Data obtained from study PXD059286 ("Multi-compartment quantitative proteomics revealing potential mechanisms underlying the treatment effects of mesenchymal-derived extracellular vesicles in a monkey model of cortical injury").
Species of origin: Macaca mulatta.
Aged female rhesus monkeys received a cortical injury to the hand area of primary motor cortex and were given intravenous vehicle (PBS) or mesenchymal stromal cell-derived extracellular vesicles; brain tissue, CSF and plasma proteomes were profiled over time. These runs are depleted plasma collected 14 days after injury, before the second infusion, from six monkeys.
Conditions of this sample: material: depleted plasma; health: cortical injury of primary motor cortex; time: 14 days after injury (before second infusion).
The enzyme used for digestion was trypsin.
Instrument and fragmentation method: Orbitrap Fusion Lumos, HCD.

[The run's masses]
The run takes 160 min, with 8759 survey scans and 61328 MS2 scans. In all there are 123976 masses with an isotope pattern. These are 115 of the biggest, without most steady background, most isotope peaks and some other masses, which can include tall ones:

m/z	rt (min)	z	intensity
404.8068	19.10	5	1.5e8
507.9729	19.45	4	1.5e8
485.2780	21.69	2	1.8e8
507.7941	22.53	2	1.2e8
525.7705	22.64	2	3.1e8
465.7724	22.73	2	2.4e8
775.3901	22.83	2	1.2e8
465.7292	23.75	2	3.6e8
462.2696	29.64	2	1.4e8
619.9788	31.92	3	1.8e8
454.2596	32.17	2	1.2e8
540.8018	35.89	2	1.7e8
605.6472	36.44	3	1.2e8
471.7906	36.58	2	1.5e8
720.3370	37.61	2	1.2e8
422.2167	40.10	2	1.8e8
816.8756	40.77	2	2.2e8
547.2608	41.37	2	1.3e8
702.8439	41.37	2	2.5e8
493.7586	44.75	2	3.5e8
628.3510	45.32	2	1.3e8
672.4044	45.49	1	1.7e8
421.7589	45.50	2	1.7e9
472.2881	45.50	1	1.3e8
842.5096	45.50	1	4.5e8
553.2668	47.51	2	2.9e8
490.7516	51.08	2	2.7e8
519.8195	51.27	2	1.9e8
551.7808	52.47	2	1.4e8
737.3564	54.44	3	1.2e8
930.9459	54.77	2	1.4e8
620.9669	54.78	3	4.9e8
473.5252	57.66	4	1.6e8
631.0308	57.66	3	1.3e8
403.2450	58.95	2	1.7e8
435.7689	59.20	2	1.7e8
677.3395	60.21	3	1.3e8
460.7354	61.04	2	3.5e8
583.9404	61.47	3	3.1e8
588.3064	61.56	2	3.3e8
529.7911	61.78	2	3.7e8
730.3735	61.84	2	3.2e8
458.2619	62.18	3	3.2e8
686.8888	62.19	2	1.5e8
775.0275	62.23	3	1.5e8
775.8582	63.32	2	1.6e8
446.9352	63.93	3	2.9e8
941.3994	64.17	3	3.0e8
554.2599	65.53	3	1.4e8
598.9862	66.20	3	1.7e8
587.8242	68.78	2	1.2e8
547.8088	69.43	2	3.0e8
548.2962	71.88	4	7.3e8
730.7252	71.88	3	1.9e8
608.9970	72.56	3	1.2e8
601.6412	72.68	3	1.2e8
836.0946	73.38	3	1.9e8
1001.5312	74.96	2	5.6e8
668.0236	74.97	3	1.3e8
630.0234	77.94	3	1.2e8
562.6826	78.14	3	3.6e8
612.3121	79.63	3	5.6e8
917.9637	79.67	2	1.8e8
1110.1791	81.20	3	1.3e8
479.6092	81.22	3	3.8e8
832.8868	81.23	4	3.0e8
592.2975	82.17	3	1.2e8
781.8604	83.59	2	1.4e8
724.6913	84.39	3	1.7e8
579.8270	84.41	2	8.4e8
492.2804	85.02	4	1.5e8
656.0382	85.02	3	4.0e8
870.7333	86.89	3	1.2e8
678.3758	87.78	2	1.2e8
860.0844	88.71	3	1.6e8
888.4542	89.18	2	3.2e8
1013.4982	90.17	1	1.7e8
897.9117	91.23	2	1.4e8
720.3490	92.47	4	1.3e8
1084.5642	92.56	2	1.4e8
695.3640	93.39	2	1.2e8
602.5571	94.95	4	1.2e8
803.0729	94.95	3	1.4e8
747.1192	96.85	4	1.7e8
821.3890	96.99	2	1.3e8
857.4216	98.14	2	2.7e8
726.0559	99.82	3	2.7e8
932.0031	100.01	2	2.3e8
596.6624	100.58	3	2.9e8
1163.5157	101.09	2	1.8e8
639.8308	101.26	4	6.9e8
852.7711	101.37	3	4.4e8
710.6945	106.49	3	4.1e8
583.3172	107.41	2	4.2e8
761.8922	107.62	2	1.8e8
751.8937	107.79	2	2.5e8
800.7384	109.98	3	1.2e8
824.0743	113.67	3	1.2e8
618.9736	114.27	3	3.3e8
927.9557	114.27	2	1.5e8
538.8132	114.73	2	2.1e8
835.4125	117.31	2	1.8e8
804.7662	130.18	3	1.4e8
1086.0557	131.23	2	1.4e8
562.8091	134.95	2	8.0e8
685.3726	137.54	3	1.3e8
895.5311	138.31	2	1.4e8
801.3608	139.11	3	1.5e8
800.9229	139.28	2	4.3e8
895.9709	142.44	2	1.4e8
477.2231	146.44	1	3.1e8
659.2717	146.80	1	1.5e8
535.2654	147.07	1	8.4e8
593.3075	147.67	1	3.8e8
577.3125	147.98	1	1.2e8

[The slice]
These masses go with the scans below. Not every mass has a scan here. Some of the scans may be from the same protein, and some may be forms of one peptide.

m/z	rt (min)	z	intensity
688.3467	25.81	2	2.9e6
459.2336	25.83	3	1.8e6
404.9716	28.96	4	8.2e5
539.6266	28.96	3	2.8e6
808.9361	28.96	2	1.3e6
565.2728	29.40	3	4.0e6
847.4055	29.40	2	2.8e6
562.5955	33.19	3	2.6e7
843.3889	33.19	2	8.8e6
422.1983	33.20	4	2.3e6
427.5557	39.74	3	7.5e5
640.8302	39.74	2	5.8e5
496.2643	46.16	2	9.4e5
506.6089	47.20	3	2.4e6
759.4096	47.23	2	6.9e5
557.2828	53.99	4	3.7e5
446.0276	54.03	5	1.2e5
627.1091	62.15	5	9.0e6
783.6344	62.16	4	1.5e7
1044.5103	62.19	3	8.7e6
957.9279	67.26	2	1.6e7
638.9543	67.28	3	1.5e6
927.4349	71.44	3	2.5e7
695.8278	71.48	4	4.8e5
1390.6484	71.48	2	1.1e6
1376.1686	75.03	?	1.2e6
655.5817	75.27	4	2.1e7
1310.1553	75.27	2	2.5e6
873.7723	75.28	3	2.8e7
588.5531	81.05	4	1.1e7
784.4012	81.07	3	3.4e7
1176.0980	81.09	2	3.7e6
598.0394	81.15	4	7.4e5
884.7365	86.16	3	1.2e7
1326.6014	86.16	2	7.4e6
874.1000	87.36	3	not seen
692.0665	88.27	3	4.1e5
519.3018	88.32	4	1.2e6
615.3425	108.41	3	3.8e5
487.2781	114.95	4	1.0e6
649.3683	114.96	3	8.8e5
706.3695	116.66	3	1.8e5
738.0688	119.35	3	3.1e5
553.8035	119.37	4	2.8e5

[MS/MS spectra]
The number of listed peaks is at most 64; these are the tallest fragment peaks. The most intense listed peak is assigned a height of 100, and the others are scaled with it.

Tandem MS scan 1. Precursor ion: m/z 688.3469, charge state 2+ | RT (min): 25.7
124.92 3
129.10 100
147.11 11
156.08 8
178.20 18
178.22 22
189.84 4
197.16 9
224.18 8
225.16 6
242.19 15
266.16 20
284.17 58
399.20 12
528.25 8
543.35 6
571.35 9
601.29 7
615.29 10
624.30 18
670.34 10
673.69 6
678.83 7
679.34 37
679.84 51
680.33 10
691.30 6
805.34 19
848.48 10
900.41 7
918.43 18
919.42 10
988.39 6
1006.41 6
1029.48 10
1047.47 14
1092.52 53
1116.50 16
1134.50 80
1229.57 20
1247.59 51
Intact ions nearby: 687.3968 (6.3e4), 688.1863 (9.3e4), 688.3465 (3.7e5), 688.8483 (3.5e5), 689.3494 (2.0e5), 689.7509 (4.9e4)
Labelled peaks:
- 129.10: y1-H2O
- 147.11: y1
- 224.18: b2-H2O
- 225.16: b2-NH3
- 242.19: b2
- 266.16: y2-H2O
- 284.17: y2
- 399.20: y3
- 528.25: y4
- 543.35: a5
- 571.35: b5
- 615.29: b10^2
- 624.30: y10^2
- 679.34: parent-H2O^2
- 679.84: parent-NH3^2
- 691.30: y5
- 805.34: y6
- 900.41: y7-H2O
- 918.43: y7
- 1029.48: y8-H2O
- 1047.47: y8
- 1092.52: b9
- 1116.50: y9-H2O
- 1134.50: y9
- 1229.57: b10
- 1247.59: y10
Interpretation: KLSEINYEDHK 99%
Protein: Complement C2 (C2, F6YJW2)

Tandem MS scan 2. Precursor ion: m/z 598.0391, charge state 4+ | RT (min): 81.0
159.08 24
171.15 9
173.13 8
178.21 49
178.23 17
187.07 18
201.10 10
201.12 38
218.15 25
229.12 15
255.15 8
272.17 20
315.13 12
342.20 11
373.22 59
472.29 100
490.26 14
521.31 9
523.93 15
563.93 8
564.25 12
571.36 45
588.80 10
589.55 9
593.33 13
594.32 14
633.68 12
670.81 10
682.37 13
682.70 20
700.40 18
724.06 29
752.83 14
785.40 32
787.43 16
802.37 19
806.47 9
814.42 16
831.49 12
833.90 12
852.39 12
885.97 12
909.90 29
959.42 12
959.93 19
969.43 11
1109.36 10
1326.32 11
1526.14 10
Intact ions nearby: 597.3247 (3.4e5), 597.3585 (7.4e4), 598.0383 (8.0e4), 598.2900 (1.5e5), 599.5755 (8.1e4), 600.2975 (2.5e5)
Labelled peaks:
- 159.08: a2
- 187.07: b2
- 255.15: y2-NH3
- 272.17: y2
- 315.13: b3
- 373.22: y3
- 472.29: y4
- 571.36: y5
- 700.40: y6
- 787.43: y7
- 909.90: b16^2
Interpretation: DAQYAPGYDKVKDISEVVTPR, carrying a calcium ion in place of two protons (+37.947 Da) at an undetermined site 40%
Protein: Complement C2 (C2, F6YJW2), if the peptide is right

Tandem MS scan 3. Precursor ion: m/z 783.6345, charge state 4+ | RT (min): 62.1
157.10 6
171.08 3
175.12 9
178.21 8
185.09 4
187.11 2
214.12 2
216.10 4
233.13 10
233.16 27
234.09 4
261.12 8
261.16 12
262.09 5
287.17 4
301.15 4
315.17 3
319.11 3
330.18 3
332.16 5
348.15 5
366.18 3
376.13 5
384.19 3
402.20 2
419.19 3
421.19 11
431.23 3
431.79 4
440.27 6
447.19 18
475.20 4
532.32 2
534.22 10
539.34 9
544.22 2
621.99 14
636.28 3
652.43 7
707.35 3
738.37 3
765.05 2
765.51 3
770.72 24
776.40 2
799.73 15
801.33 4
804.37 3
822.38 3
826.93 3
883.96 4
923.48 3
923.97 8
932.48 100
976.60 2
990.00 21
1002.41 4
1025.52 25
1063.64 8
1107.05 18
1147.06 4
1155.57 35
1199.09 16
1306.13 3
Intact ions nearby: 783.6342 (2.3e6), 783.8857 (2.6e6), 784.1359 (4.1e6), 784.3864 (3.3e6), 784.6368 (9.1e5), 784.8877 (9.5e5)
Labelled peaks:
- 157.10: internal-GV
- 175.12: y1
- 185.09: internal-SP
- 187.11: internal-VS
- 214.12: internal-GGV
- 216.10: internal-NT
- 233.13: internal-PY-CO
- 233.16: a2
- 234.09: internal-C[Carbamidomethyl]T-CO
- 261.12: internal-PY
- 261.16: b2
- 262.09: internal-C[Carbamidomethyl]T
- 301.15: internal-GGVS
- 315.17: internal-TGGV
- 319.11: internal-C[Carbamidomethyl]TG
- 332.16: internal-PYA
- 348.15: internal-SPY
- 376.13: internal-NTC[Carbamidomethyl]
- 419.19: internal-SPYA
- 421.19: b3
- 431.79: y7^2
- 440.27: y3
- 532.32: y10^2
- 539.34: y4
- 621.99: y17^3
- 636.28: b6
- 652.43: y5
- 738.37: y20^3
- 765.51: y6
- 770.72: y21^3
- 799.73: y22^3
- 804.37: b8-H2O
- 822.38: b8
- 826.93: y15^2
- 883.96: y16^2
- 923.48: y17-H2O^2
- 923.97: y17-NH3^2
- 932.48: y17^2
- 976.60: y9
- 990.00: y18^2
- 1025.52: y19^2
- 1063.64: y10
- 1107.05: y20^2
- 1147.06: y21-NH3^2
- 1155.57: y21^2
- 1199.09: y22^2
Interpretation: FLC[Carbamidomethyl]TGGVSPYADPNTC[Carbamidomethyl]RGDSGGPLIVHKR 99%
Protein: Complement C2 (C2, F6YJW2)

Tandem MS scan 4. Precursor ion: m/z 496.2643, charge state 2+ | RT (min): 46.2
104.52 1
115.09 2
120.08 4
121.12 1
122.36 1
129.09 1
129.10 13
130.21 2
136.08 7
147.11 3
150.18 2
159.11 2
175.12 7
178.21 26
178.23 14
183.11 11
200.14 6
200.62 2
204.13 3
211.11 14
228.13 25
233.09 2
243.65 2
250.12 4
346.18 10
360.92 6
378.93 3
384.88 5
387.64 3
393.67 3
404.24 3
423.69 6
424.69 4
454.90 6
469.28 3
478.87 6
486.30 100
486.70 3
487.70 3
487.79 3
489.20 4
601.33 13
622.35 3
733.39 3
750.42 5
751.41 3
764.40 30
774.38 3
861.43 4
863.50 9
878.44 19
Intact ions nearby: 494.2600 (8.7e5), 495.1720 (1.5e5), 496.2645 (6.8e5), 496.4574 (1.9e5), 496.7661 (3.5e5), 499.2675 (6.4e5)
Labelled peaks:
- 136.08: Imm-Y
- 175.12: y1
- 200.14: a2
- 211.11: b2-NH3
- 228.13: b2
- 243.65: y4^2
- 469.28: y4-NH3
- 486.30: y4
- 489.20: b4-NH3
- 601.33: y5
- 764.40: y6
- 878.44: y7
Interpretation: LNYDPTIR 99%
Protein: Complement C2 (C2, F6YJW2)

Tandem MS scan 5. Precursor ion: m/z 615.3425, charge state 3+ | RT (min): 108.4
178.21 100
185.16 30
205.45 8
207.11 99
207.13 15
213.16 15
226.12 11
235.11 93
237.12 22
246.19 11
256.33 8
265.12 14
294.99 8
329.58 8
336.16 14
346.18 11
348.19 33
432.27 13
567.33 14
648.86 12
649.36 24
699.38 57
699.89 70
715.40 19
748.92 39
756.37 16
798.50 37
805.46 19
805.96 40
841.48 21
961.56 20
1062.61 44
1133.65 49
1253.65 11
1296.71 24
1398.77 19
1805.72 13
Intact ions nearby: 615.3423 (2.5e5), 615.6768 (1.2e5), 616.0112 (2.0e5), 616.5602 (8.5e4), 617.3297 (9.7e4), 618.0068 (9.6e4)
Labelled peaks:
- 185.16: internal-LV-CO
- 207.11: a2
- 213.16: internal-LV
- 235.11: b2
- 237.12: internal-TY-CO
- 246.19: y2
- 265.12: internal-TY
- 336.16: internal-TYA
- 348.19: b3
- 432.27: y3
- 567.33: y9^2
- 648.86: y10^2
- 699.38: y11^2
- 699.89: y11^2 M+1
- 748.92: y12^2
- 798.50: y6
- 805.46: y13^2
- 961.56: y7
- 1062.61: y8
- 1133.65: y9
- 1296.71: y10
Interpretation: YALVTYATYPRIWVK 99%
Protein: Complement C2 (C2, F6YJW2)

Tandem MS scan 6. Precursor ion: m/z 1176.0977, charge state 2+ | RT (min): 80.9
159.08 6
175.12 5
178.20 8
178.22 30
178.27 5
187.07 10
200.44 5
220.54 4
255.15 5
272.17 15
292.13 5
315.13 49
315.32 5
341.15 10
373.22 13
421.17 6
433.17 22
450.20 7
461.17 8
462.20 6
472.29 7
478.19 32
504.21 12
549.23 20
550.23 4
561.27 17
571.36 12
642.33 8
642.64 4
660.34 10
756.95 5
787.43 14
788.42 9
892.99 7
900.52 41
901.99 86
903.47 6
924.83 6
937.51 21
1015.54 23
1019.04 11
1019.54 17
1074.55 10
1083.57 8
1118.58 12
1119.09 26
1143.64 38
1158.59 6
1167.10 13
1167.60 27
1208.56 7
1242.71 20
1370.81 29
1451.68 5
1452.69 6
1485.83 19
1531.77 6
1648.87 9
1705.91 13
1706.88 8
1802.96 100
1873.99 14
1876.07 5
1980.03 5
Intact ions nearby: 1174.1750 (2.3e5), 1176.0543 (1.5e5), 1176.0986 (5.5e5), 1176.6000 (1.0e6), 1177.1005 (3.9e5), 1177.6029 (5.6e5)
Labelled peaks:
- 159.08: a2
- 175.12: y1
- 187.07: b2
- 255.15: y2-NH3
- 272.17: y2
- 292.13: internal-QY
- 315.13: b3
- 373.22: y3
- 433.17: internal-PGYD
- 450.20: a4
- 461.17: b4-NH3
- 472.29: y4
- 478.19: b4
- 549.23: b5
- 561.27: internal-PGYDK
- 571.36: y5
- 660.34: internal-PGYDKV
- 787.43: y7
- 900.52: y8
- 901.99: y16^2
- 937.51: y17^2
- 1015.54: y9
- 1019.04: y18^2
- 1019.54: y18^2 M+1
- 1074.55: y19-NH3^2
- 1118.58: y20^2
- 1119.09: y20^2 M+1
- 1143.64: y10
- 1167.10: parent-H2O^2
- 1167.60: parent-NH3^2
- 1208.56: b11
- 1242.71: y11
- 1370.81: y12
- 1451.68: b13
- 1452.69: b13 M+1
- 1485.83: y13
- 1648.87: y14
- 1705.91: y15
- 1802.96: y16
- 1873.99: y17
Interpretation: DAQYAPGYDKVKDISEVVTPR 99%
Protein: Complement C2 (C2, F6YJW2)

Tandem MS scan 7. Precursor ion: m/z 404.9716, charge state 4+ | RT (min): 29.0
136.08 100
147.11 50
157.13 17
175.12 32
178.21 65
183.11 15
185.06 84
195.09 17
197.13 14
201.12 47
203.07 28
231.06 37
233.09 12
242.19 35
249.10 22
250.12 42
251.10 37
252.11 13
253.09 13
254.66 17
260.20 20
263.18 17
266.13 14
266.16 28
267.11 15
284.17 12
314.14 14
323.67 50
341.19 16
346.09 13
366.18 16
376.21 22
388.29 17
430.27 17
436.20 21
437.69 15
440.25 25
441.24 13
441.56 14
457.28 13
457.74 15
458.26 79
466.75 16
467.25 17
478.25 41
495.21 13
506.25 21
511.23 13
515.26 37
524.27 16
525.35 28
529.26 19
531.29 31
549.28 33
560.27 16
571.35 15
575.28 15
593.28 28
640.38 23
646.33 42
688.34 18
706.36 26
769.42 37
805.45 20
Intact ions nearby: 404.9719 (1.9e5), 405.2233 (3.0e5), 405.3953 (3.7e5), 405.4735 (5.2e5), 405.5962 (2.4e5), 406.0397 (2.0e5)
Relative to scan 1, the neutral mass is about 241.18 Da heavier. The peaks in common include scan 1's b2, b5 and y1. Moved by the same mass: that scan's y2 to 525.35 (y4 here), y3 to 640.38 (y5 here), y4 to 769.42 (y6 here).
Labelled peaks:
- 136.08: Imm-Y
- 147.11: y1
- 242.19: b2
- 260.20: y2
- 263.18: y4^2
- 376.21: y6-H2O^2
- 388.29: y3
- 430.27: a4
- 440.25: b4-H2O
- 441.24: b4-NH3
- 457.74: y7-H2O^2
- 458.26: b4
- 466.75: y7^2
- 515.26: y8-NH3^2
- 525.35: y4
- 571.35: b5
- 640.38: y5
- 688.34: y11^2
- 769.42: y6
Interpretation: KLSEINYEDHKLK 99%
Protein: Complement C2 (C2, F6YJW2)

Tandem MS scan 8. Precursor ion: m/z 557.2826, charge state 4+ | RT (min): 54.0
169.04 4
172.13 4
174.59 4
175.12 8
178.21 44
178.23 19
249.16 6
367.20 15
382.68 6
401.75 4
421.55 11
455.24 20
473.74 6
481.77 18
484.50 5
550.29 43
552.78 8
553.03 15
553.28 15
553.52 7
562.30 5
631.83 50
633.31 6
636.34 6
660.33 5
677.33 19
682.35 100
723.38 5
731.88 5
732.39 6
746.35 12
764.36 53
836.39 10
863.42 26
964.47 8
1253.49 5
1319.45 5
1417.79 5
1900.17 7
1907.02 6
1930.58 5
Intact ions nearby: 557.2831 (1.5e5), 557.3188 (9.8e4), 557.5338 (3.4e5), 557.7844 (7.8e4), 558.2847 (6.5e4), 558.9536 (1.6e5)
Labelled peaks:
- 175.12: y1
- 367.20: y9^3
- 382.68: b6^2
- 401.75: y7^2
- 421.55: y10^3
- 455.24: y11^3
- 473.74: b8-H2O^2
- 481.77: y8^2
- 550.29: y9^2
- 552.78: parent-H2O^4
- 553.03: parent-NH3^4
- 553.28: parent-NH3^4 M+1
- 562.30: b4
- 631.83: y10^2
- 677.33: b5
- 682.35: y11^2
- 723.38: y12-NH3^2
- 731.88: y12^2
- 732.39: y12^2 M+1
- 746.35: b6-H2O
- 764.36: b6
- 863.42: b7
- 964.47: b8
Interpretation: YRLEDSVTYHC[Carbamidomethyl]SRGLTLR 99%
Protein: Complement C2 (C2, F6YJW2)

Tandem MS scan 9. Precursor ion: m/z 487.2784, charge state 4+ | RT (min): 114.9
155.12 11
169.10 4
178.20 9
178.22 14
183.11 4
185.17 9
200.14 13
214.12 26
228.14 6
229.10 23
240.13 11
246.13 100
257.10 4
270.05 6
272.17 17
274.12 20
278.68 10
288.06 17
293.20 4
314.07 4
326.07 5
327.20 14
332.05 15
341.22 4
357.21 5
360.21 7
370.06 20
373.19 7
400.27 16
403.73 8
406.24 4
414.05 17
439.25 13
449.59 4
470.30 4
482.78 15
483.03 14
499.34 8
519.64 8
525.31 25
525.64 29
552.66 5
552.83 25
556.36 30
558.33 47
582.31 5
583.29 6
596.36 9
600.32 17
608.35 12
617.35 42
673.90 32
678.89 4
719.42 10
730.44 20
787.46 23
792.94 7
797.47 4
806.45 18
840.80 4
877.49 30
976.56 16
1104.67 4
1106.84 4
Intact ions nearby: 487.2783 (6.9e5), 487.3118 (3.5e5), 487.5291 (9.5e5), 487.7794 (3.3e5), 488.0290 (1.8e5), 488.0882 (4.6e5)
Labelled peaks:
- 200.14: internal-NL-CO
- 214.12: internal-VN
- 228.14: internal-NL
- 246.13: a2
- 272.17: y2
- 274.12: b2
- 278.68: y5^2
- 327.20: internal-LVN
- 341.22: internal-NLI
- 357.21: internal-EKV
- 360.21: y6^2
- 373.19: b3
- 400.27: y3
- 403.73: y7^2
- 439.25: y8^2
- 449.59: y12^3
- 470.30: internal-IEKV
- 482.78: parent-H2O^4
- 483.03: parent-NH3^4
- 499.34: y4
- 525.31: y14^3
- 525.64: y14^3 M+1
- 552.83: y10^2
- 556.36: y5
- 558.33: y15^3
- 582.31: b5-H2O
- 583.29: b5-NH3
- 600.32: b5
- 608.35: y11-H2O^2
- 617.35: y11^2
- 673.90: y12^2
- 719.42: y6
- 730.44: y13^2
- 787.46: y14^2
- 806.45: y7
- 877.49: y8
- 976.56: y9
Interpretation: C[Carbamidomethyl]LVNLIEKVASYGVKPR 99%
Protein: Complement C2 (C2, F6YJW2)

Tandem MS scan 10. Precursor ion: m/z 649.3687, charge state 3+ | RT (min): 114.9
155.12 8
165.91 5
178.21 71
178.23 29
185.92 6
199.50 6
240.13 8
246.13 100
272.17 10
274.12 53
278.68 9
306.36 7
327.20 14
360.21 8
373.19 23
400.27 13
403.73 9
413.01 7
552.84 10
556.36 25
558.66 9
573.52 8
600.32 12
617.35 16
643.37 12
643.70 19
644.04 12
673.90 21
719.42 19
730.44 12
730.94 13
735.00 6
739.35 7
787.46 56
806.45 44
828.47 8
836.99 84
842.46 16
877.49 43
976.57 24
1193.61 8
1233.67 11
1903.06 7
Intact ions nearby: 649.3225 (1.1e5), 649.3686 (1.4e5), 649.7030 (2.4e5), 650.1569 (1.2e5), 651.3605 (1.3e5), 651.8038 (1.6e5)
Same neutral mass as scan 9, at another charge and at about the same time. Recurring here: that scan's y7^2, y8, y9, y10^2, y11^2, y12^2, y13^2 and y14^2.
Labelled peaks:
- 246.13: a2
- 272.17: y2
- 274.12: b2
- 278.68: y5^2
- 327.20: internal-LVN
- 360.21: y6^2
- 373.19: b3
- 400.27: y3
- 403.73: y7^2
- 552.84: y10^2
- 556.36: y5
- 600.32: b5
- 617.35: y11^2
- 643.37: parent-H2O^3
- 643.70: parent-NH3^3
- 673.90: y12^2
- 719.42: y6
- 730.44: y13^2
- 730.94: y13^2 M+1
- 787.46: y14^2
- 806.45: y7
- 836.99: y15^2
- 877.49: y8
- 976.57: y9
Interpretation: C[Carbamidomethyl]LVNLIEKVASYGVKPR 99%
Protein: Complement C2 (C2, F6YJW2)

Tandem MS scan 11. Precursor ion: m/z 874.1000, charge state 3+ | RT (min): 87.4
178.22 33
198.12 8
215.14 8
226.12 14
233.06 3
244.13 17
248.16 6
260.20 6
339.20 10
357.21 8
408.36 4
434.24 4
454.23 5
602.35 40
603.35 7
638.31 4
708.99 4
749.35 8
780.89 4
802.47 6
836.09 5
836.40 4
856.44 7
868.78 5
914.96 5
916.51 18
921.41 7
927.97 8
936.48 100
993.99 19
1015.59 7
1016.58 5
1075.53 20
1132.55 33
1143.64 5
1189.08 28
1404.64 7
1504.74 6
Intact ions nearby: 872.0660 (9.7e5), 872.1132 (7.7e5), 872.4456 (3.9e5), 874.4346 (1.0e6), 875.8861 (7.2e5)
Labelled peaks:
- 215.14: internal-TI
- 226.12: b2-H2O
- 244.13: b2
- 339.20: b3-H2O
- 357.21: b3
- 434.24: y4
- 454.23: b4-NH3
- 749.35: b6
- 780.89: y13^2
- 921.41: y8
- 927.97: y16-NH3^2
- 936.48: y16^2
- 993.99: y17^2
- 1075.53: y18^2
- 1132.55: y19^2
- 1189.08: y20^2
Interpretation: N[Deamidated]KLNYDPTIRPIC[Carbamidomethyl]LPC[Carbamidomethyl]TEGTTR 85%
Protein: Complement C2 (C2, F6YJW2)

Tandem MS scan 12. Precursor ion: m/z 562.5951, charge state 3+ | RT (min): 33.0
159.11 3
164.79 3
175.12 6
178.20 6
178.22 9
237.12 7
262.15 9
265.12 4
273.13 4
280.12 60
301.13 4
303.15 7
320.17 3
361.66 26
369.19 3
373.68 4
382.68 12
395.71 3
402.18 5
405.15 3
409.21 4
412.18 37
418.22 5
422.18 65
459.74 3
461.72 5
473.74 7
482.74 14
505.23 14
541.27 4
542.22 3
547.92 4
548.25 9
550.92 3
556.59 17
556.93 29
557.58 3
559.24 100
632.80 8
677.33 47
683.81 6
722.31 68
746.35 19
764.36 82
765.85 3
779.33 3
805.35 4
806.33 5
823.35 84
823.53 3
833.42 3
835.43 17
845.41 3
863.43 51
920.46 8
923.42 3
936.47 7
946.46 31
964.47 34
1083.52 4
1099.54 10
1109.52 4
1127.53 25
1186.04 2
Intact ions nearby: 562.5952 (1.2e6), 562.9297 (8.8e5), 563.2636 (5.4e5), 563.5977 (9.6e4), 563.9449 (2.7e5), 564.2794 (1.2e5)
Against scan 8, this peptide measures about 540.34 Da lighter. Shared peaks include that scan's b5, b6, b6^2, b7, b8 and y1. Moved by the same mass, divided by the ion's charge: scan 8's y9^2 to 280.12 (y4^2 here), y10^2 to 361.66 (y5^2 here), y11^2 to 412.18 (y6^2 here), y12^2 to 461.72 (y7^2 here).
Labelled peaks:
- 175.12: y1
- 237.12: internal-TY-CO
- 262.15: y2
- 265.12: internal-TY
- 273.13: internal-YH-CO
- 280.12: y4^2
- 301.13: internal-YH
- 303.15: b2-NH3
- 320.17: b2
- 361.66: y5^2
- 373.68: b6-H2O^2
- 382.68: b6^2
- 402.18: internal-TYH
- 405.15: y3-NH3
- 412.18: y6^2
- 422.18: y3
- 461.72: y7^2
- 473.74: b8-H2O^2
- 482.74: b8^2
- 505.23: y8^2
- 542.22: y4-NH3
- 556.59: parent-H2O^3
- 556.93: parent-NH3^3
- 559.24: y4
- 632.80: b10^2
- 677.33: b5
- 683.81: y11^2
- 722.31: y5
- 746.35: b6-H2O
- 764.36: b6
- 805.35: y6-H2O
- 806.33: y6-NH3
- 823.35: y6
- 835.43: a7
- 845.41: b7-H2O
- 863.43: b7
- 946.46: b8-H2O
- 964.47: b8
- 1099.54: a9
- 1109.52: b9-H2O
- 1127.53: b9
Interpretation: YRLEDSVTYHC[Carbamidomethyl]SR 99%
Protein: Complement C2 (C2, F6YJW2)

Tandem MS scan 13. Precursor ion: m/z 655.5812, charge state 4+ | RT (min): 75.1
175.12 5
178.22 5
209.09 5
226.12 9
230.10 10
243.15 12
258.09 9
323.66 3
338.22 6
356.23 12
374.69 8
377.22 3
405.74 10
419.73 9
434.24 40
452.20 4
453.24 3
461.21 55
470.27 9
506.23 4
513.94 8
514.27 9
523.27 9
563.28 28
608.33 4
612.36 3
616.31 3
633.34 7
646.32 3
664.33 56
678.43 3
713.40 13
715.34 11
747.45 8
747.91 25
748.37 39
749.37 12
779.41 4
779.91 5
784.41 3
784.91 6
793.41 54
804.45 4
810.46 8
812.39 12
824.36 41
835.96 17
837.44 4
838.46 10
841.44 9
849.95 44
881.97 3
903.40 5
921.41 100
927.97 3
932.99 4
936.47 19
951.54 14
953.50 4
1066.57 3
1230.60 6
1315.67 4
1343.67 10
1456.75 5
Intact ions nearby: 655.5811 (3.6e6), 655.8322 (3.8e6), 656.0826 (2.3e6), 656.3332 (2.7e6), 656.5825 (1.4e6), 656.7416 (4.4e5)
Compared with scan 11, this peptide measures about 0.98 Da lighter. Shared peaks include that scan's y4, y8 and y16^2. Shifted by that mass: that scan's b2 to 243.15, b3 to 356.23.
Labelled peaks:
- 175.12: y1
- 226.12: b2-NH3
- 230.10: internal-PC[Carbamidomethyl]-CO
- 243.15: b2
- 258.09: internal-PC[Carbamidomethyl]
- 323.66: y6-H2O^2
- 338.22: b3-H2O
- 356.23: b3
- 374.69: b6^2
- 377.22: y3
- 434.24: y4
- 452.20: y8-H2O^2
- 453.24: b4-NH3
- 461.21: y8^2
- 470.27: b4
- 506.23: internal-LNYD
- 563.28: y5
- 608.33: b10^2
- 616.31: b5-NH3
- 633.34: b5
- 646.32: y6-H2O
- 664.33: y6
- 678.43: internal-PTIRPI
- 713.40: b12^2
- 784.41: b13-H2O^2
- 784.91: b13-NH3^2
- 793.41: b13^2
- 824.36: y7
- 841.44: b14-NH3^2
- 849.95: b14^2
- 903.40: y8-H2O
- 921.41: y8
- 927.97: y16-NH3^2
- 936.47: y16^2
Interpretation: NKLNYDPTIRPIC[Carbamidomethyl]LPC[Carbamidomethyl]TEGTTR 99%
Protein: Complement C2 (C2, F6YJW2)

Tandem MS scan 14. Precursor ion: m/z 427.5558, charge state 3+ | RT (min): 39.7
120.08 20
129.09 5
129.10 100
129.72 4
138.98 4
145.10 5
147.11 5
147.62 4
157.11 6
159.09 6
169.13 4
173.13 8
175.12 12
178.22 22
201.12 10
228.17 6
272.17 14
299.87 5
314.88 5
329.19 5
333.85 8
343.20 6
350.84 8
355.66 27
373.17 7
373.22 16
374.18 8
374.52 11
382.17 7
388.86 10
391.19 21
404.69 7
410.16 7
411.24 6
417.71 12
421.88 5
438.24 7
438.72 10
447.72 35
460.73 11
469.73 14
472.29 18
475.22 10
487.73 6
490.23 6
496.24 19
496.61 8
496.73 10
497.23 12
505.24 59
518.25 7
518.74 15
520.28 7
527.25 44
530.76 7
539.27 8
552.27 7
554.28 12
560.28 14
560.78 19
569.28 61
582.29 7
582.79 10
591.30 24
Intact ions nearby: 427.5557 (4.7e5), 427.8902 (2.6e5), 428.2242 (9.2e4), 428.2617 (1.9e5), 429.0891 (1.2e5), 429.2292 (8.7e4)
Against scan 6, this peptide measures about 1070.54 Da lighter. Shared peaks include scan 6's y1, y2, y3 and y4.
Labelled peaks:
- 157.11: y1-H2O
- 175.12: y1
- 228.17: b2
- 272.17: y2
- 343.20: b3
- 355.66: b6^2
- 373.22: y3
- 421.88: parent-NH3^3
- 460.73: y8-H2O^2
- 469.73: y8^2
- 472.29: y4
- 496.73: b9-NH3^2
- 497.23: b9-NH3^2 M+1
- 518.25: y9-H2O^2
- 518.74: y9-NH3^2
- 527.25: y9^2
- 582.29: y10-H2O^2
- 582.79: y10-H2O^2 M+1
- 591.30: y10^2
Interpretation: VKDISEVVTPR and a calcium ion in place of two protons (+37.947 Da), position not fixed by the fragments 90%
Protein: Complement C2 (C2, F6YJW2)

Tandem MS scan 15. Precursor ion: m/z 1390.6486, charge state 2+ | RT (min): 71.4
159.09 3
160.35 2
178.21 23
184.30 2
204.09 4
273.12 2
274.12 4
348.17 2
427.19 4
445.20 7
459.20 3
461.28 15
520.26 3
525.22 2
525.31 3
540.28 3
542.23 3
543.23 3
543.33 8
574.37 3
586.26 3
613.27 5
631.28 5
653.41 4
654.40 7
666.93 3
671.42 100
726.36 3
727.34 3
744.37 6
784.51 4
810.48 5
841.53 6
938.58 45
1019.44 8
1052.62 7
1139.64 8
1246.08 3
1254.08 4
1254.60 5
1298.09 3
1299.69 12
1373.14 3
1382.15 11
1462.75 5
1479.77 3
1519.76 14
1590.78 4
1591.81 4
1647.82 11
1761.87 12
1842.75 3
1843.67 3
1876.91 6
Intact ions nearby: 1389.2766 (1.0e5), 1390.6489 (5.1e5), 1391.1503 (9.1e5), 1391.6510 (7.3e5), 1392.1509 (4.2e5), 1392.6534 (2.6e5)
Labelled peaks:
- 159.09: Imm-W
- 273.12: internal-SGQ
- 274.12: b2
- 459.20: b4
- 461.28: y4
- 525.31: internal-PIGTR
- 542.23: b5-H2O
- 574.37: y5
- 613.27: b6-H2O
- 631.28: b6
- 653.41: y6-H2O
- 654.40: y6-NH3
- 671.42: y6
- 726.36: b7-H2O
- 727.34: b7-NH3
- 744.37: b7
- 784.51: y7
- 841.53: y8
- 938.58: y9
- 1019.44: b9
- 1052.62: y10
- 1139.64: y11
- 1254.08: y24^2
- 1299.69: y12
- 1382.15: parent-NH3^2
- 1462.75: y13
- 1519.76: y14
- 1647.82: y16
- 1761.87: y17
- 1876.91: y18
Interpretation: WSGQTAIC[Carbamidomethyl]DNGAGYC[Carbamidomethyl]SNPGIPIGTRK 99%
Protein: Complement C2 (C2, F6YJW2)

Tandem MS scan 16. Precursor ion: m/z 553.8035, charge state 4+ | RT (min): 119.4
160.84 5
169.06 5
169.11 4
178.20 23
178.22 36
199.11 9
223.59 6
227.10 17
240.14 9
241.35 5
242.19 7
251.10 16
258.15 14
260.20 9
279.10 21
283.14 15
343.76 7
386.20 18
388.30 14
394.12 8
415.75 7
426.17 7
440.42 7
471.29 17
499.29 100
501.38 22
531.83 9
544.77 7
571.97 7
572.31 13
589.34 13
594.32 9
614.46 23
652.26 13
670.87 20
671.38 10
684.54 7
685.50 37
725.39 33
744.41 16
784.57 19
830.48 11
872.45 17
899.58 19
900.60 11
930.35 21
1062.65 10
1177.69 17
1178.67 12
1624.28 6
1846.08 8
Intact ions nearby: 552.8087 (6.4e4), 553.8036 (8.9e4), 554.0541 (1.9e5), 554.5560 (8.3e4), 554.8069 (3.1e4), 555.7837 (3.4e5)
Labelled peaks:
- 199.11: internal-PE-CO
- 227.10: internal-PE
- 240.14: b2-H2O
- 242.19: y2-H2O
- 251.10: internal-YD-CO
- 258.15: b2
- 260.20: y2
- 279.10: internal-YD
- 386.20: b4
- 388.30: y3
- 394.12: internal-DYD
- 426.17: internal-FYD
- 471.29: a5
- 499.29: b5
- 501.38: y4
- 531.83: y9^2
- 571.97: y14^3
- 572.31: y14^3 M+1
- 589.34: y10^2
- 614.46: y5
- 652.26: internal-PEFYD
- 670.87: y11^2
- 685.50: y6
- 725.39: b7
- 744.41: y12^2
- 784.57: y7
- 872.45: b8
- 899.58: y8
- 1062.65: y9
- 1177.69: y10
Interpretation: KEAGIPEFYDYDVALIKLK 99%
Protein: Complement C2 (C2, F6YJW2)

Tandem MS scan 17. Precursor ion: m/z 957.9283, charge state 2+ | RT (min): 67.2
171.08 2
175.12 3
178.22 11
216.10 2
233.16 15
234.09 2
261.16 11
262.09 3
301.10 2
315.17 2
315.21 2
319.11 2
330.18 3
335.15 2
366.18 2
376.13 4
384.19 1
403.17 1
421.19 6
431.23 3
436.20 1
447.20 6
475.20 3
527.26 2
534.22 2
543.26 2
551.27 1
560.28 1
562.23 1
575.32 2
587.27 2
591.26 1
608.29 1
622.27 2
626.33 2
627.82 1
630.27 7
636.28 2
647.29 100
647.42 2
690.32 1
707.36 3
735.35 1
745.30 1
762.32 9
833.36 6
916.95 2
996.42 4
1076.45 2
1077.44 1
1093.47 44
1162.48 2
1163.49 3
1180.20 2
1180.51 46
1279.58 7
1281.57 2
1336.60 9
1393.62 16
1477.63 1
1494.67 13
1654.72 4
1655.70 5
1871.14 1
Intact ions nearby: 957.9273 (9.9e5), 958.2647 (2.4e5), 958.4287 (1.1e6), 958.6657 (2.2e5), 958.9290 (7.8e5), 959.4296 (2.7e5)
Relative to scan 3, the neutral mass is about 1216.67 Da lighter. Recurring here: scan 3's b2, b3, b6 and y1.
Labelled peaks:
- 175.12: y1
- 216.10: internal-NT
- 233.16: a2
- 234.09: internal-C[Carbamidomethyl]T-CO
- 261.16: b2
- 262.09: internal-C[Carbamidomethyl]T
- 301.10: internal-C[Carbamidomethyl]TG-H2O
- 315.17: internal-TGGV
- 319.11: internal-C[Carbamidomethyl]TG
- 335.15: y2
- 376.13: internal-NTC[Carbamidomethyl]
- 421.19: b3
- 436.20: y3
- 608.29: a6
- 630.27: y5-NH3
- 636.28: b6
- 647.29: y5
- 707.36: a7
- 735.35: b7
- 745.30: y6-NH3
- 762.32: y6
- 833.36: y7
- 996.42: y8
- 1076.45: y9-NH3
- 1093.47: y9
- 1162.48: y10-H2O
- 1163.49: y10-NH3
- 1180.51: y10
- 1279.58: y11
- 1336.60: y12
- 1393.62: y13
- 1477.63: y14-NH3
- 1494.67: y14
Interpretation: FLC[Carbamidomethyl]TGGVSPYADPNTC[Carbamidomethyl]R 99%
Protein: Complement C2 (C2, F6YJW2)

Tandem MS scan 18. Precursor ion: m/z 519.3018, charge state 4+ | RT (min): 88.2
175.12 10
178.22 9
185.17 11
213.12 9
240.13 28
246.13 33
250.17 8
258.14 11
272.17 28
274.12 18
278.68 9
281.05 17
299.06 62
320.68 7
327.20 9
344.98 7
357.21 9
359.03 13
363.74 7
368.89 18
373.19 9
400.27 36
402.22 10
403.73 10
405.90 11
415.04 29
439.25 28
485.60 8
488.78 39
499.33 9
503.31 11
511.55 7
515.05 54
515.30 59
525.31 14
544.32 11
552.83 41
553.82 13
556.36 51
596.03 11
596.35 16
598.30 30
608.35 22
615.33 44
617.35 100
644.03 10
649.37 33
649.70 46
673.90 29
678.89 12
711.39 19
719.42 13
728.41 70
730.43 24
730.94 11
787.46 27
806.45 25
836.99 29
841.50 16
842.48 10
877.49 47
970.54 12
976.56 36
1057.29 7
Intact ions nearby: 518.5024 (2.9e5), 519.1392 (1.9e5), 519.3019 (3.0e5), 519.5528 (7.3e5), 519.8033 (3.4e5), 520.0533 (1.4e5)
Compared with scan 9, this peptide measures about 128.09 Da heavier. The peaks in common include that scan's y8^2, y9, y10^2, y11^2, y12^2, y13^2, y14^2 and y14^3. Moved by the same mass: that scan's b2 to 402.22 (b3 here), b5 to 728.41 (b6 here).
Labelled peaks:
- 175.12: y1
- 240.13: internal-EK-H2O
- 246.13: internal-C[Carbamidomethyl]L-CO
- 250.17: y4^2
- 258.14: internal-EK
- 272.17: y2
- 274.12: internal-C[Carbamidomethyl]L
- 278.68: y5^2
- 327.20: internal-LVN
- 357.21: internal-EKV
- 368.89: y10^3
- 373.19: internal-C[Carbamidomethyl]LV
- 400.27: y3
- 402.22: b3
- 403.73: y7^2
- 439.25: y8^2
- 488.78: y9^2
- 499.33: y4
- 515.05: parent-NH3^4
- 515.30: parent-NH3^4 M+1
- 525.31: y14^3
- 544.32: y10-NH3^2
- 552.83: y10^2
- 556.36: y5
- 596.03: y16^3
- 598.30: b5-NH3
- 608.35: y11-H2O^2
- 615.33: b5
- 617.35: y11^2
- 649.37: y17^3
- 649.70: y17^3 M+1
- 673.90: y12^2
- 711.39: b6-NH3
- 719.42: y6
- 728.41: b6
- 730.43: y13^2
- 787.46: y14^2
- 806.45: y7
- 836.99: y15^2
- 841.50: b7
- 877.49: y8
- 970.54: b8
- 976.56: y9
Interpretation: KC[Carbamidomethyl]LVNLIEKVASYGVKPR 99%
Protein: Complement C2 (C2, F6YJW2)

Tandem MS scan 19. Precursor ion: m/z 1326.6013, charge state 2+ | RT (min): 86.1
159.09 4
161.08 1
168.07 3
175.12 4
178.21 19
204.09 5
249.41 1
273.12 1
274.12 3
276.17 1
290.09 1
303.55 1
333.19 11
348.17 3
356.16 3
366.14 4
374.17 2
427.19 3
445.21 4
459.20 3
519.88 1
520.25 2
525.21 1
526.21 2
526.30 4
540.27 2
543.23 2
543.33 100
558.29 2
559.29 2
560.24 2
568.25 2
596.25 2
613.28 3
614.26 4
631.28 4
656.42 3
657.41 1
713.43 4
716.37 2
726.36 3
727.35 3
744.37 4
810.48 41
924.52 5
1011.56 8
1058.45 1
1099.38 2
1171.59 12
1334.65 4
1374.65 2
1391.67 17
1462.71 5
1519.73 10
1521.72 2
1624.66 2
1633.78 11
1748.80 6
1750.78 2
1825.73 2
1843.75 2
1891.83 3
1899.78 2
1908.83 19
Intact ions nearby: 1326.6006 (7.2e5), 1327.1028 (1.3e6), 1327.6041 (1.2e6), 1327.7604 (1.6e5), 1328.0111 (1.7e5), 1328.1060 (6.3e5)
Against scan 15, this peptide measures about 128.09 Da lighter. Recurring here: that scan's b2, b4, b6 and b7. Moved by the same mass: scan 15's y4 to 333.19 (y3 here), y6 to 543.33 (y5 here), y7 to 656.42 (y6 here), y8 to 713.43 (y7 here), y9 to 810.48 (y8 here).
Labelled peaks:
- 159.09: Imm-W
- 175.12: y1
- 273.12: internal-SGQ
- 274.12: b2
- 276.17: y2
- 333.19: y3
- 356.16: internal-SNPG
- 374.17: internal-SGQT
- 459.20: b4
- 526.30: y5-NH3
- 543.33: y5
- 613.28: b6-H2O
- 614.26: b6-NH3
- 631.28: b6
- 656.42: y6
- 713.43: y7
- 716.37: a7
- 726.36: b7-H2O
- 727.35: b7-NH3
- 744.37: b7
- 810.48: y8
- 924.52: y9
- 1011.56: y10
- 1171.59: y11
- 1334.65: y12
- 1374.65: y13-NH3
- 1391.67: y13
- 1462.71: y14
- 1519.73: y15
- 1633.78: y16
- 1748.80: y17
- 1891.83: y18-NH3
- 1908.83: y18
Interpretation: WSGQTAIC[Carbamidomethyl]DNGAGYC[Carbamidomethyl]SNPGIPIGTR 99%
Protein: Complement C2 (C2, F6YJW2)

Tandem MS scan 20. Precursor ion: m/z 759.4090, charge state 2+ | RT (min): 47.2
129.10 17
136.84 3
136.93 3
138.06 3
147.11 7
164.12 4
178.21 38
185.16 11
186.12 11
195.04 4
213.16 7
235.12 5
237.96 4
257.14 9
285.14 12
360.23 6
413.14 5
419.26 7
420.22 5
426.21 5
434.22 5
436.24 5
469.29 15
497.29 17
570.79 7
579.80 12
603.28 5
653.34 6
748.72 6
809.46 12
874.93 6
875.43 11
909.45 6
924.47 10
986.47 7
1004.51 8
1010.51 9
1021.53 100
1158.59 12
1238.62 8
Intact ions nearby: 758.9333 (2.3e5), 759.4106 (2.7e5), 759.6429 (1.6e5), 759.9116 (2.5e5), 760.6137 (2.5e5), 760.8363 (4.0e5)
Labelled peaks:
- 129.10: y1-H2O
- 147.11: y1
- 185.16: a2
- 186.12: internal-GK
- 213.16: b2
- 235.12: internal-HP
- 257.14: internal-FH-CO
- 285.14: internal-FH
- 360.23: b3
- 419.26: y4
- 469.29: a4
- 497.29: b4
- 570.79: y10-H2O^2
- 579.80: y10^2
- 603.28: internal-PDYNI
- 653.34: y11^2
- 809.46: y7
- 924.47: y8
- 986.47: b8
- 1004.51: y9-NH3
- 1021.53: y9
- 1158.59: y10
Interpretation: VLFHPDYNISGKK 99%
Protein: Complement C2 (C2, F6YJW2)

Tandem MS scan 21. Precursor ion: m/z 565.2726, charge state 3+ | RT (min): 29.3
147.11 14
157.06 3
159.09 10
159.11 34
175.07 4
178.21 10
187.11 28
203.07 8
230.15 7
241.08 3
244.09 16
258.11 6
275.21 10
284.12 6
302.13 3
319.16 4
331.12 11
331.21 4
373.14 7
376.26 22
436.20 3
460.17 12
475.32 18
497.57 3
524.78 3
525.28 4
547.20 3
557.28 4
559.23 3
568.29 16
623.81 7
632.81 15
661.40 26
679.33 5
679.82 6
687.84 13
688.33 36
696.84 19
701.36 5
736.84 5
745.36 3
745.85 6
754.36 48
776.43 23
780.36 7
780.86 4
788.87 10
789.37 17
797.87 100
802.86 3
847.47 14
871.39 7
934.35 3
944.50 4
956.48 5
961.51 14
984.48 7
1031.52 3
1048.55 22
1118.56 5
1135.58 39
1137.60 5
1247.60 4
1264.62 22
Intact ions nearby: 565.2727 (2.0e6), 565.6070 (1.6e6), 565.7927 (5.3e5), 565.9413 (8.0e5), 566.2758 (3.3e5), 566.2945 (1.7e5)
Labelled peaks:
- 147.11: y1
- 157.06: internal-SS-H2O
- 159.09: Imm-W
- 159.11: a2
- 175.07: internal-SS
- 187.11: b2
- 203.07: internal-SD
- 230.15: internal-TK
- 244.09: internal-DQ
- 258.11: internal-QE
- 275.21: y2
- 284.12: b3-H2O
- 302.13: b3
- 331.12: internal-SDQ
- 331.21: y5^2
- 373.14: internal-DQE
- 376.26: y3
- 460.17: internal-SDQE
- 475.32: y4
- 524.78: y9^2
- 559.23: b5
- 568.29: y10^2
- 623.81: y11-H2O^2
- 632.81: y11^2
- 661.40: y5
- 687.84: y12-H2O^2
- 688.33: y12-NH3^2
- 696.84: y12^2
- 745.36: y13-H2O^2
- 745.85: y13-NH3^2
- 754.36: y13^2
- 776.43: y6
- 788.87: y14-H2O^2
- 789.37: y14-NH3^2
- 797.87: y14^2
- 847.47: y7
- 961.51: y8
- 1031.52: y9-NH3
- 1048.55: y9
- 1118.56: y10-NH3
- 1135.58: y10
- 1247.60: y11-NH3
- 1264.62: y11
Interpretation: VSDQESSNADWVTKK 99%
Protein: Complement C2 (C2, F6YJW2)

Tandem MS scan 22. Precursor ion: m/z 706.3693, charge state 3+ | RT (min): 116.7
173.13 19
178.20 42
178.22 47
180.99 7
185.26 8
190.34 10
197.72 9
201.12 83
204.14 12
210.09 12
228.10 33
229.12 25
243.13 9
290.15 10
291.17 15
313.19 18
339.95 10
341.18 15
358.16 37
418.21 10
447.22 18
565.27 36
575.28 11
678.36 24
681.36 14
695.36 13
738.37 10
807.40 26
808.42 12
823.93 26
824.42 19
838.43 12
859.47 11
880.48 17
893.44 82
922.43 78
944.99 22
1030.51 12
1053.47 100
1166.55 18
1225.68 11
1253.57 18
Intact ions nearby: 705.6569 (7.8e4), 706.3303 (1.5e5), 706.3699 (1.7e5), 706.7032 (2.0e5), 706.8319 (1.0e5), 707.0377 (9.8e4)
Labelled peaks:
- 201.12: a2
- 204.14: y2
- 229.12: b2
- 291.17: y3
- 341.18: y6^2
- 358.16: b3
- 447.22: y8^2
- 681.36: y6
- 695.36: y12^2
- 823.93: y14^2
- 893.44: y8
- 944.99: y16^2
Interpretation: DLEIEKVLFHPDYNISGK 99%
Protein: Complement C2 (C2, F6YJW2)
Apparently also in the isolation window: ASSIMDELFQDR (2+), giving y2 290.15, y3 418.21, y4 565.27, y5 678.36, y6 807.40, y7 922.43, y8 1053.47, y9 1166.55

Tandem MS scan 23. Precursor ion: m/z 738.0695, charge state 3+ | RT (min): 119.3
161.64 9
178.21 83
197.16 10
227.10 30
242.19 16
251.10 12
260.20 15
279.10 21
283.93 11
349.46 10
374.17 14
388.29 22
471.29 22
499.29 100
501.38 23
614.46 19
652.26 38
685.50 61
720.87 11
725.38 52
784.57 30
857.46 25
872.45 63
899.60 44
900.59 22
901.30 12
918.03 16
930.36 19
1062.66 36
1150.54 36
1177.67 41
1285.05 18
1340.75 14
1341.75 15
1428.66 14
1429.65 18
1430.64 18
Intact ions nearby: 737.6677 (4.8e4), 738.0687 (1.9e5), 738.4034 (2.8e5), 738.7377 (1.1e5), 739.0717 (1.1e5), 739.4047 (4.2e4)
The same neutral mass as scan 16, at another charge and at about the same time. Shared peaks include that scan's y3, y4, y5, y6, y7, y8, y9 and y10.
Labelled peaks:
- 227.10: internal-PE
- 242.19: y2-H2O
- 251.10: internal-YD-CO
- 260.20: y2
- 279.10: internal-YD
- 374.17: internal-PEF
- 388.29: y3
- 471.29: a5
- 499.29: b5
- 501.38: y4
- 614.46: y5
- 652.26: internal-PEFYD
- 685.50: y6
- 725.38: b7
- 784.57: y7
- 857.46: y14^2
- 872.45: b8
- 899.60: y8
- 1062.66: y9
- 1150.54: b10
- 1177.67: y10
- 1340.75: y11
- 1341.75: y11 M+1
Interpretation: KEAGIPEFYDYDVALIKLK 99%
Protein: Complement C2 (C2, F6YJW2)

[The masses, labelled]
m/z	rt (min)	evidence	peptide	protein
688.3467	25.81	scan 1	KLSEINYEDHK	Complement C2 (F6YJW2)
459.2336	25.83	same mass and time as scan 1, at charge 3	KLSEINYEDHK	Complement C2 (F6YJW2)
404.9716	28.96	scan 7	KLSEINYEDHKLK	Complement C2 (F6YJW2)
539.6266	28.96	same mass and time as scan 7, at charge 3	KLSEINYEDHKLK	Complement C2 (F6YJW2)
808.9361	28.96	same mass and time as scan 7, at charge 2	KLSEINYEDHKLK	Complement C2 (F6YJW2)
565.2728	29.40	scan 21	VSDQESSNADWVTKK	Complement C2 (F6YJW2)
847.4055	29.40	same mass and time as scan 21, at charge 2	VSDQESSNADWVTKK	Complement C2 (F6YJW2)
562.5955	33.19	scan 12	YRLEDSVTYHC[Carbamidomethyl]SR	Complement C2 (F6YJW2)
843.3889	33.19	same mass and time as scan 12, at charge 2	YRLEDSVTYHC[Carbamidomethyl]SR	Complement C2 (F6YJW2)
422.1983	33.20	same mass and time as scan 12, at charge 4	YRLEDSVTYHC[Carbamidomethyl]SR	Complement C2 (F6YJW2)
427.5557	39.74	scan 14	VKDISEVVTPR, carrying a calcium ion in place of two protons (+37.947 Da) at an undetermined site	Complement C2 (F6YJW2)
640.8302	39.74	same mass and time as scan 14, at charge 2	VKDISEVVTPR, carrying a calcium ion in place of two protons (+37.947 Da) at an undetermined site	Complement C2 (F6YJW2)
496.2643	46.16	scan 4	LNYDPTIR	Complement C2 (F6YJW2)
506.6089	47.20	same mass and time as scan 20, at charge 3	VLFHPDYNISGKK	Complement C2 (F6YJW2)
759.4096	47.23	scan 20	VLFHPDYNISGKK	Complement C2 (F6YJW2)
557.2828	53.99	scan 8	YRLEDSVTYHC[Carbamidomethyl]SRGLTLR	Complement C2 (F6YJW2)
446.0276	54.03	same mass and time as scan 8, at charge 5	YRLEDSVTYHC[Carbamidomethyl]SRGLTLR	Complement C2 (F6YJW2)
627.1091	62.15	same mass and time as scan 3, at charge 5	FLC[Carbamidomethyl]TGGVSPYADPNTC[Carbamidomethyl]RGDSGGPLIVHKR	Complement C2 (F6YJW2)
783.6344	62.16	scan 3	FLC[Carbamidomethyl]TGGVSPYADPNTC[Carbamidomethyl]RGDSGGPLIVHKR	Complement C2 (F6YJW2)
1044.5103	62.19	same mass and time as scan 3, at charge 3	FLC[Carbamidomethyl]TGGVSPYADPNTC[Carbamidomethyl]RGDSGGPLIVHKR	Complement C2 (F6YJW2)
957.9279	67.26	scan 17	FLC[Carbamidomethyl]TGGVSPYADPNTC[Carbamidomethyl]R	Complement C2 (F6YJW2)
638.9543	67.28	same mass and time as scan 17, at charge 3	FLC[Carbamidomethyl]TGGVSPYADPNTC[Carbamidomethyl]R	Complement C2 (F6YJW2)
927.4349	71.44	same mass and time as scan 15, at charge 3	WSGQTAIC[Carbamidomethyl]DNGAGYC[Carbamidomethyl]SNPGIPIGTRK	Complement C2 (F6YJW2)
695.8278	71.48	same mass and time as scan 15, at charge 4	WSGQTAIC[Carbamidomethyl]DNGAGYC[Carbamidomethyl]SNPGIPIGTRK	Complement C2 (F6YJW2)
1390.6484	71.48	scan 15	WSGQTAIC[Carbamidomethyl]DNGAGYC[Carbamidomethyl]SNPGIPIGTRK	Complement C2 (F6YJW2)
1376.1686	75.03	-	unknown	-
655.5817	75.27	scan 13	NKLNYDPTIRPIC[Carbamidomethyl]LPC[Carbamidomethyl]TEGTTR	Complement C2 (F6YJW2)
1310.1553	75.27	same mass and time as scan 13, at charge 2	NKLNYDPTIRPIC[Carbamidomethyl]LPC[Carbamidomethyl]TEGTTR	Complement C2 (F6YJW2)
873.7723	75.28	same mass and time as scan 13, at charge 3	NKLNYDPTIRPIC[Carbamidomethyl]LPC[Carbamidomethyl]TEGTTR	Complement C2 (F6YJW2)
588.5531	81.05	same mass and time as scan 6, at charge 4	DAQYAPGYDKVKDISEVVTPR	Complement C2 (F6YJW2)
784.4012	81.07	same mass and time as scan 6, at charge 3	DAQYAPGYDKVKDISEVVTPR	Complement C2 (F6YJW2)
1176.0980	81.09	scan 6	DAQYAPGYDKVKDISEVVTPR	Complement C2 (F6YJW2)
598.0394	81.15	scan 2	DAQYAPGYDKVKDISEVVTPR, carrying a calcium ion in place of two protons (+37.947 Da) at an undetermined site (only a guess)	Complement C2 (F6YJW2), if the peptide is right
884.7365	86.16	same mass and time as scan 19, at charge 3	WSGQTAIC[Carbamidomethyl]DNGAGYC[Carbamidomethyl]SNPGIPIGTR	Complement C2 (F6YJW2)
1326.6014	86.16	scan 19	WSGQTAIC[Carbamidomethyl]DNGAGYC[Carbamidomethyl]SNPGIPIGTR	Complement C2 (F6YJW2)
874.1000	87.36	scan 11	N[Deamidated]KLNYDPTIRPIC[Carbamidomethyl]LPC[Carbamidomethyl]TEGTTR	Complement C2 (F6YJW2)
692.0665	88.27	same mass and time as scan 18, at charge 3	KC[Carbamidomethyl]LVNLIEKVASYGVKPR	Complement C2 (F6YJW2)
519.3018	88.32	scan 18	KC[Carbamidomethyl]LVNLIEKVASYGVKPR	Complement C2 (F6YJW2)
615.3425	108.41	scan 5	YALVTYATYPRIWVK	Complement C2 (F6YJW2)
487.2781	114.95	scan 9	C[Carbamidomethyl]LVNLIEKVASYGVKPR	Complement C2 (F6YJW2)
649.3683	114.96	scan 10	C[Carbamidomethyl]LVNLIEKVASYGVKPR	Complement C2 (F6YJW2)
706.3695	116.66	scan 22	DLEIEKVLFHPDYNISGK	Complement C2 (F6YJW2)
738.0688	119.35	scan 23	KEAGIPEFYDYDVALIKLK	Complement C2 (F6YJW2)
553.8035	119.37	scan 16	KEAGIPEFYDYDVALIKLK	Complement C2 (F6YJW2)

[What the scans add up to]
- Scans 1, 3, 4, 5, 6, 7, 8, 9, 10, 11, 12, 13, 14, 15, 16, 17, 18, 19, 20, 21, 22 and 23: 19 peptides of Complement C2 (C2, F6YJW2). These scans cover residues 653-678, 683-700, 793-852, 1048-1106 and 1160-1209 of its 1265 residues. Scan 2 may belong here too.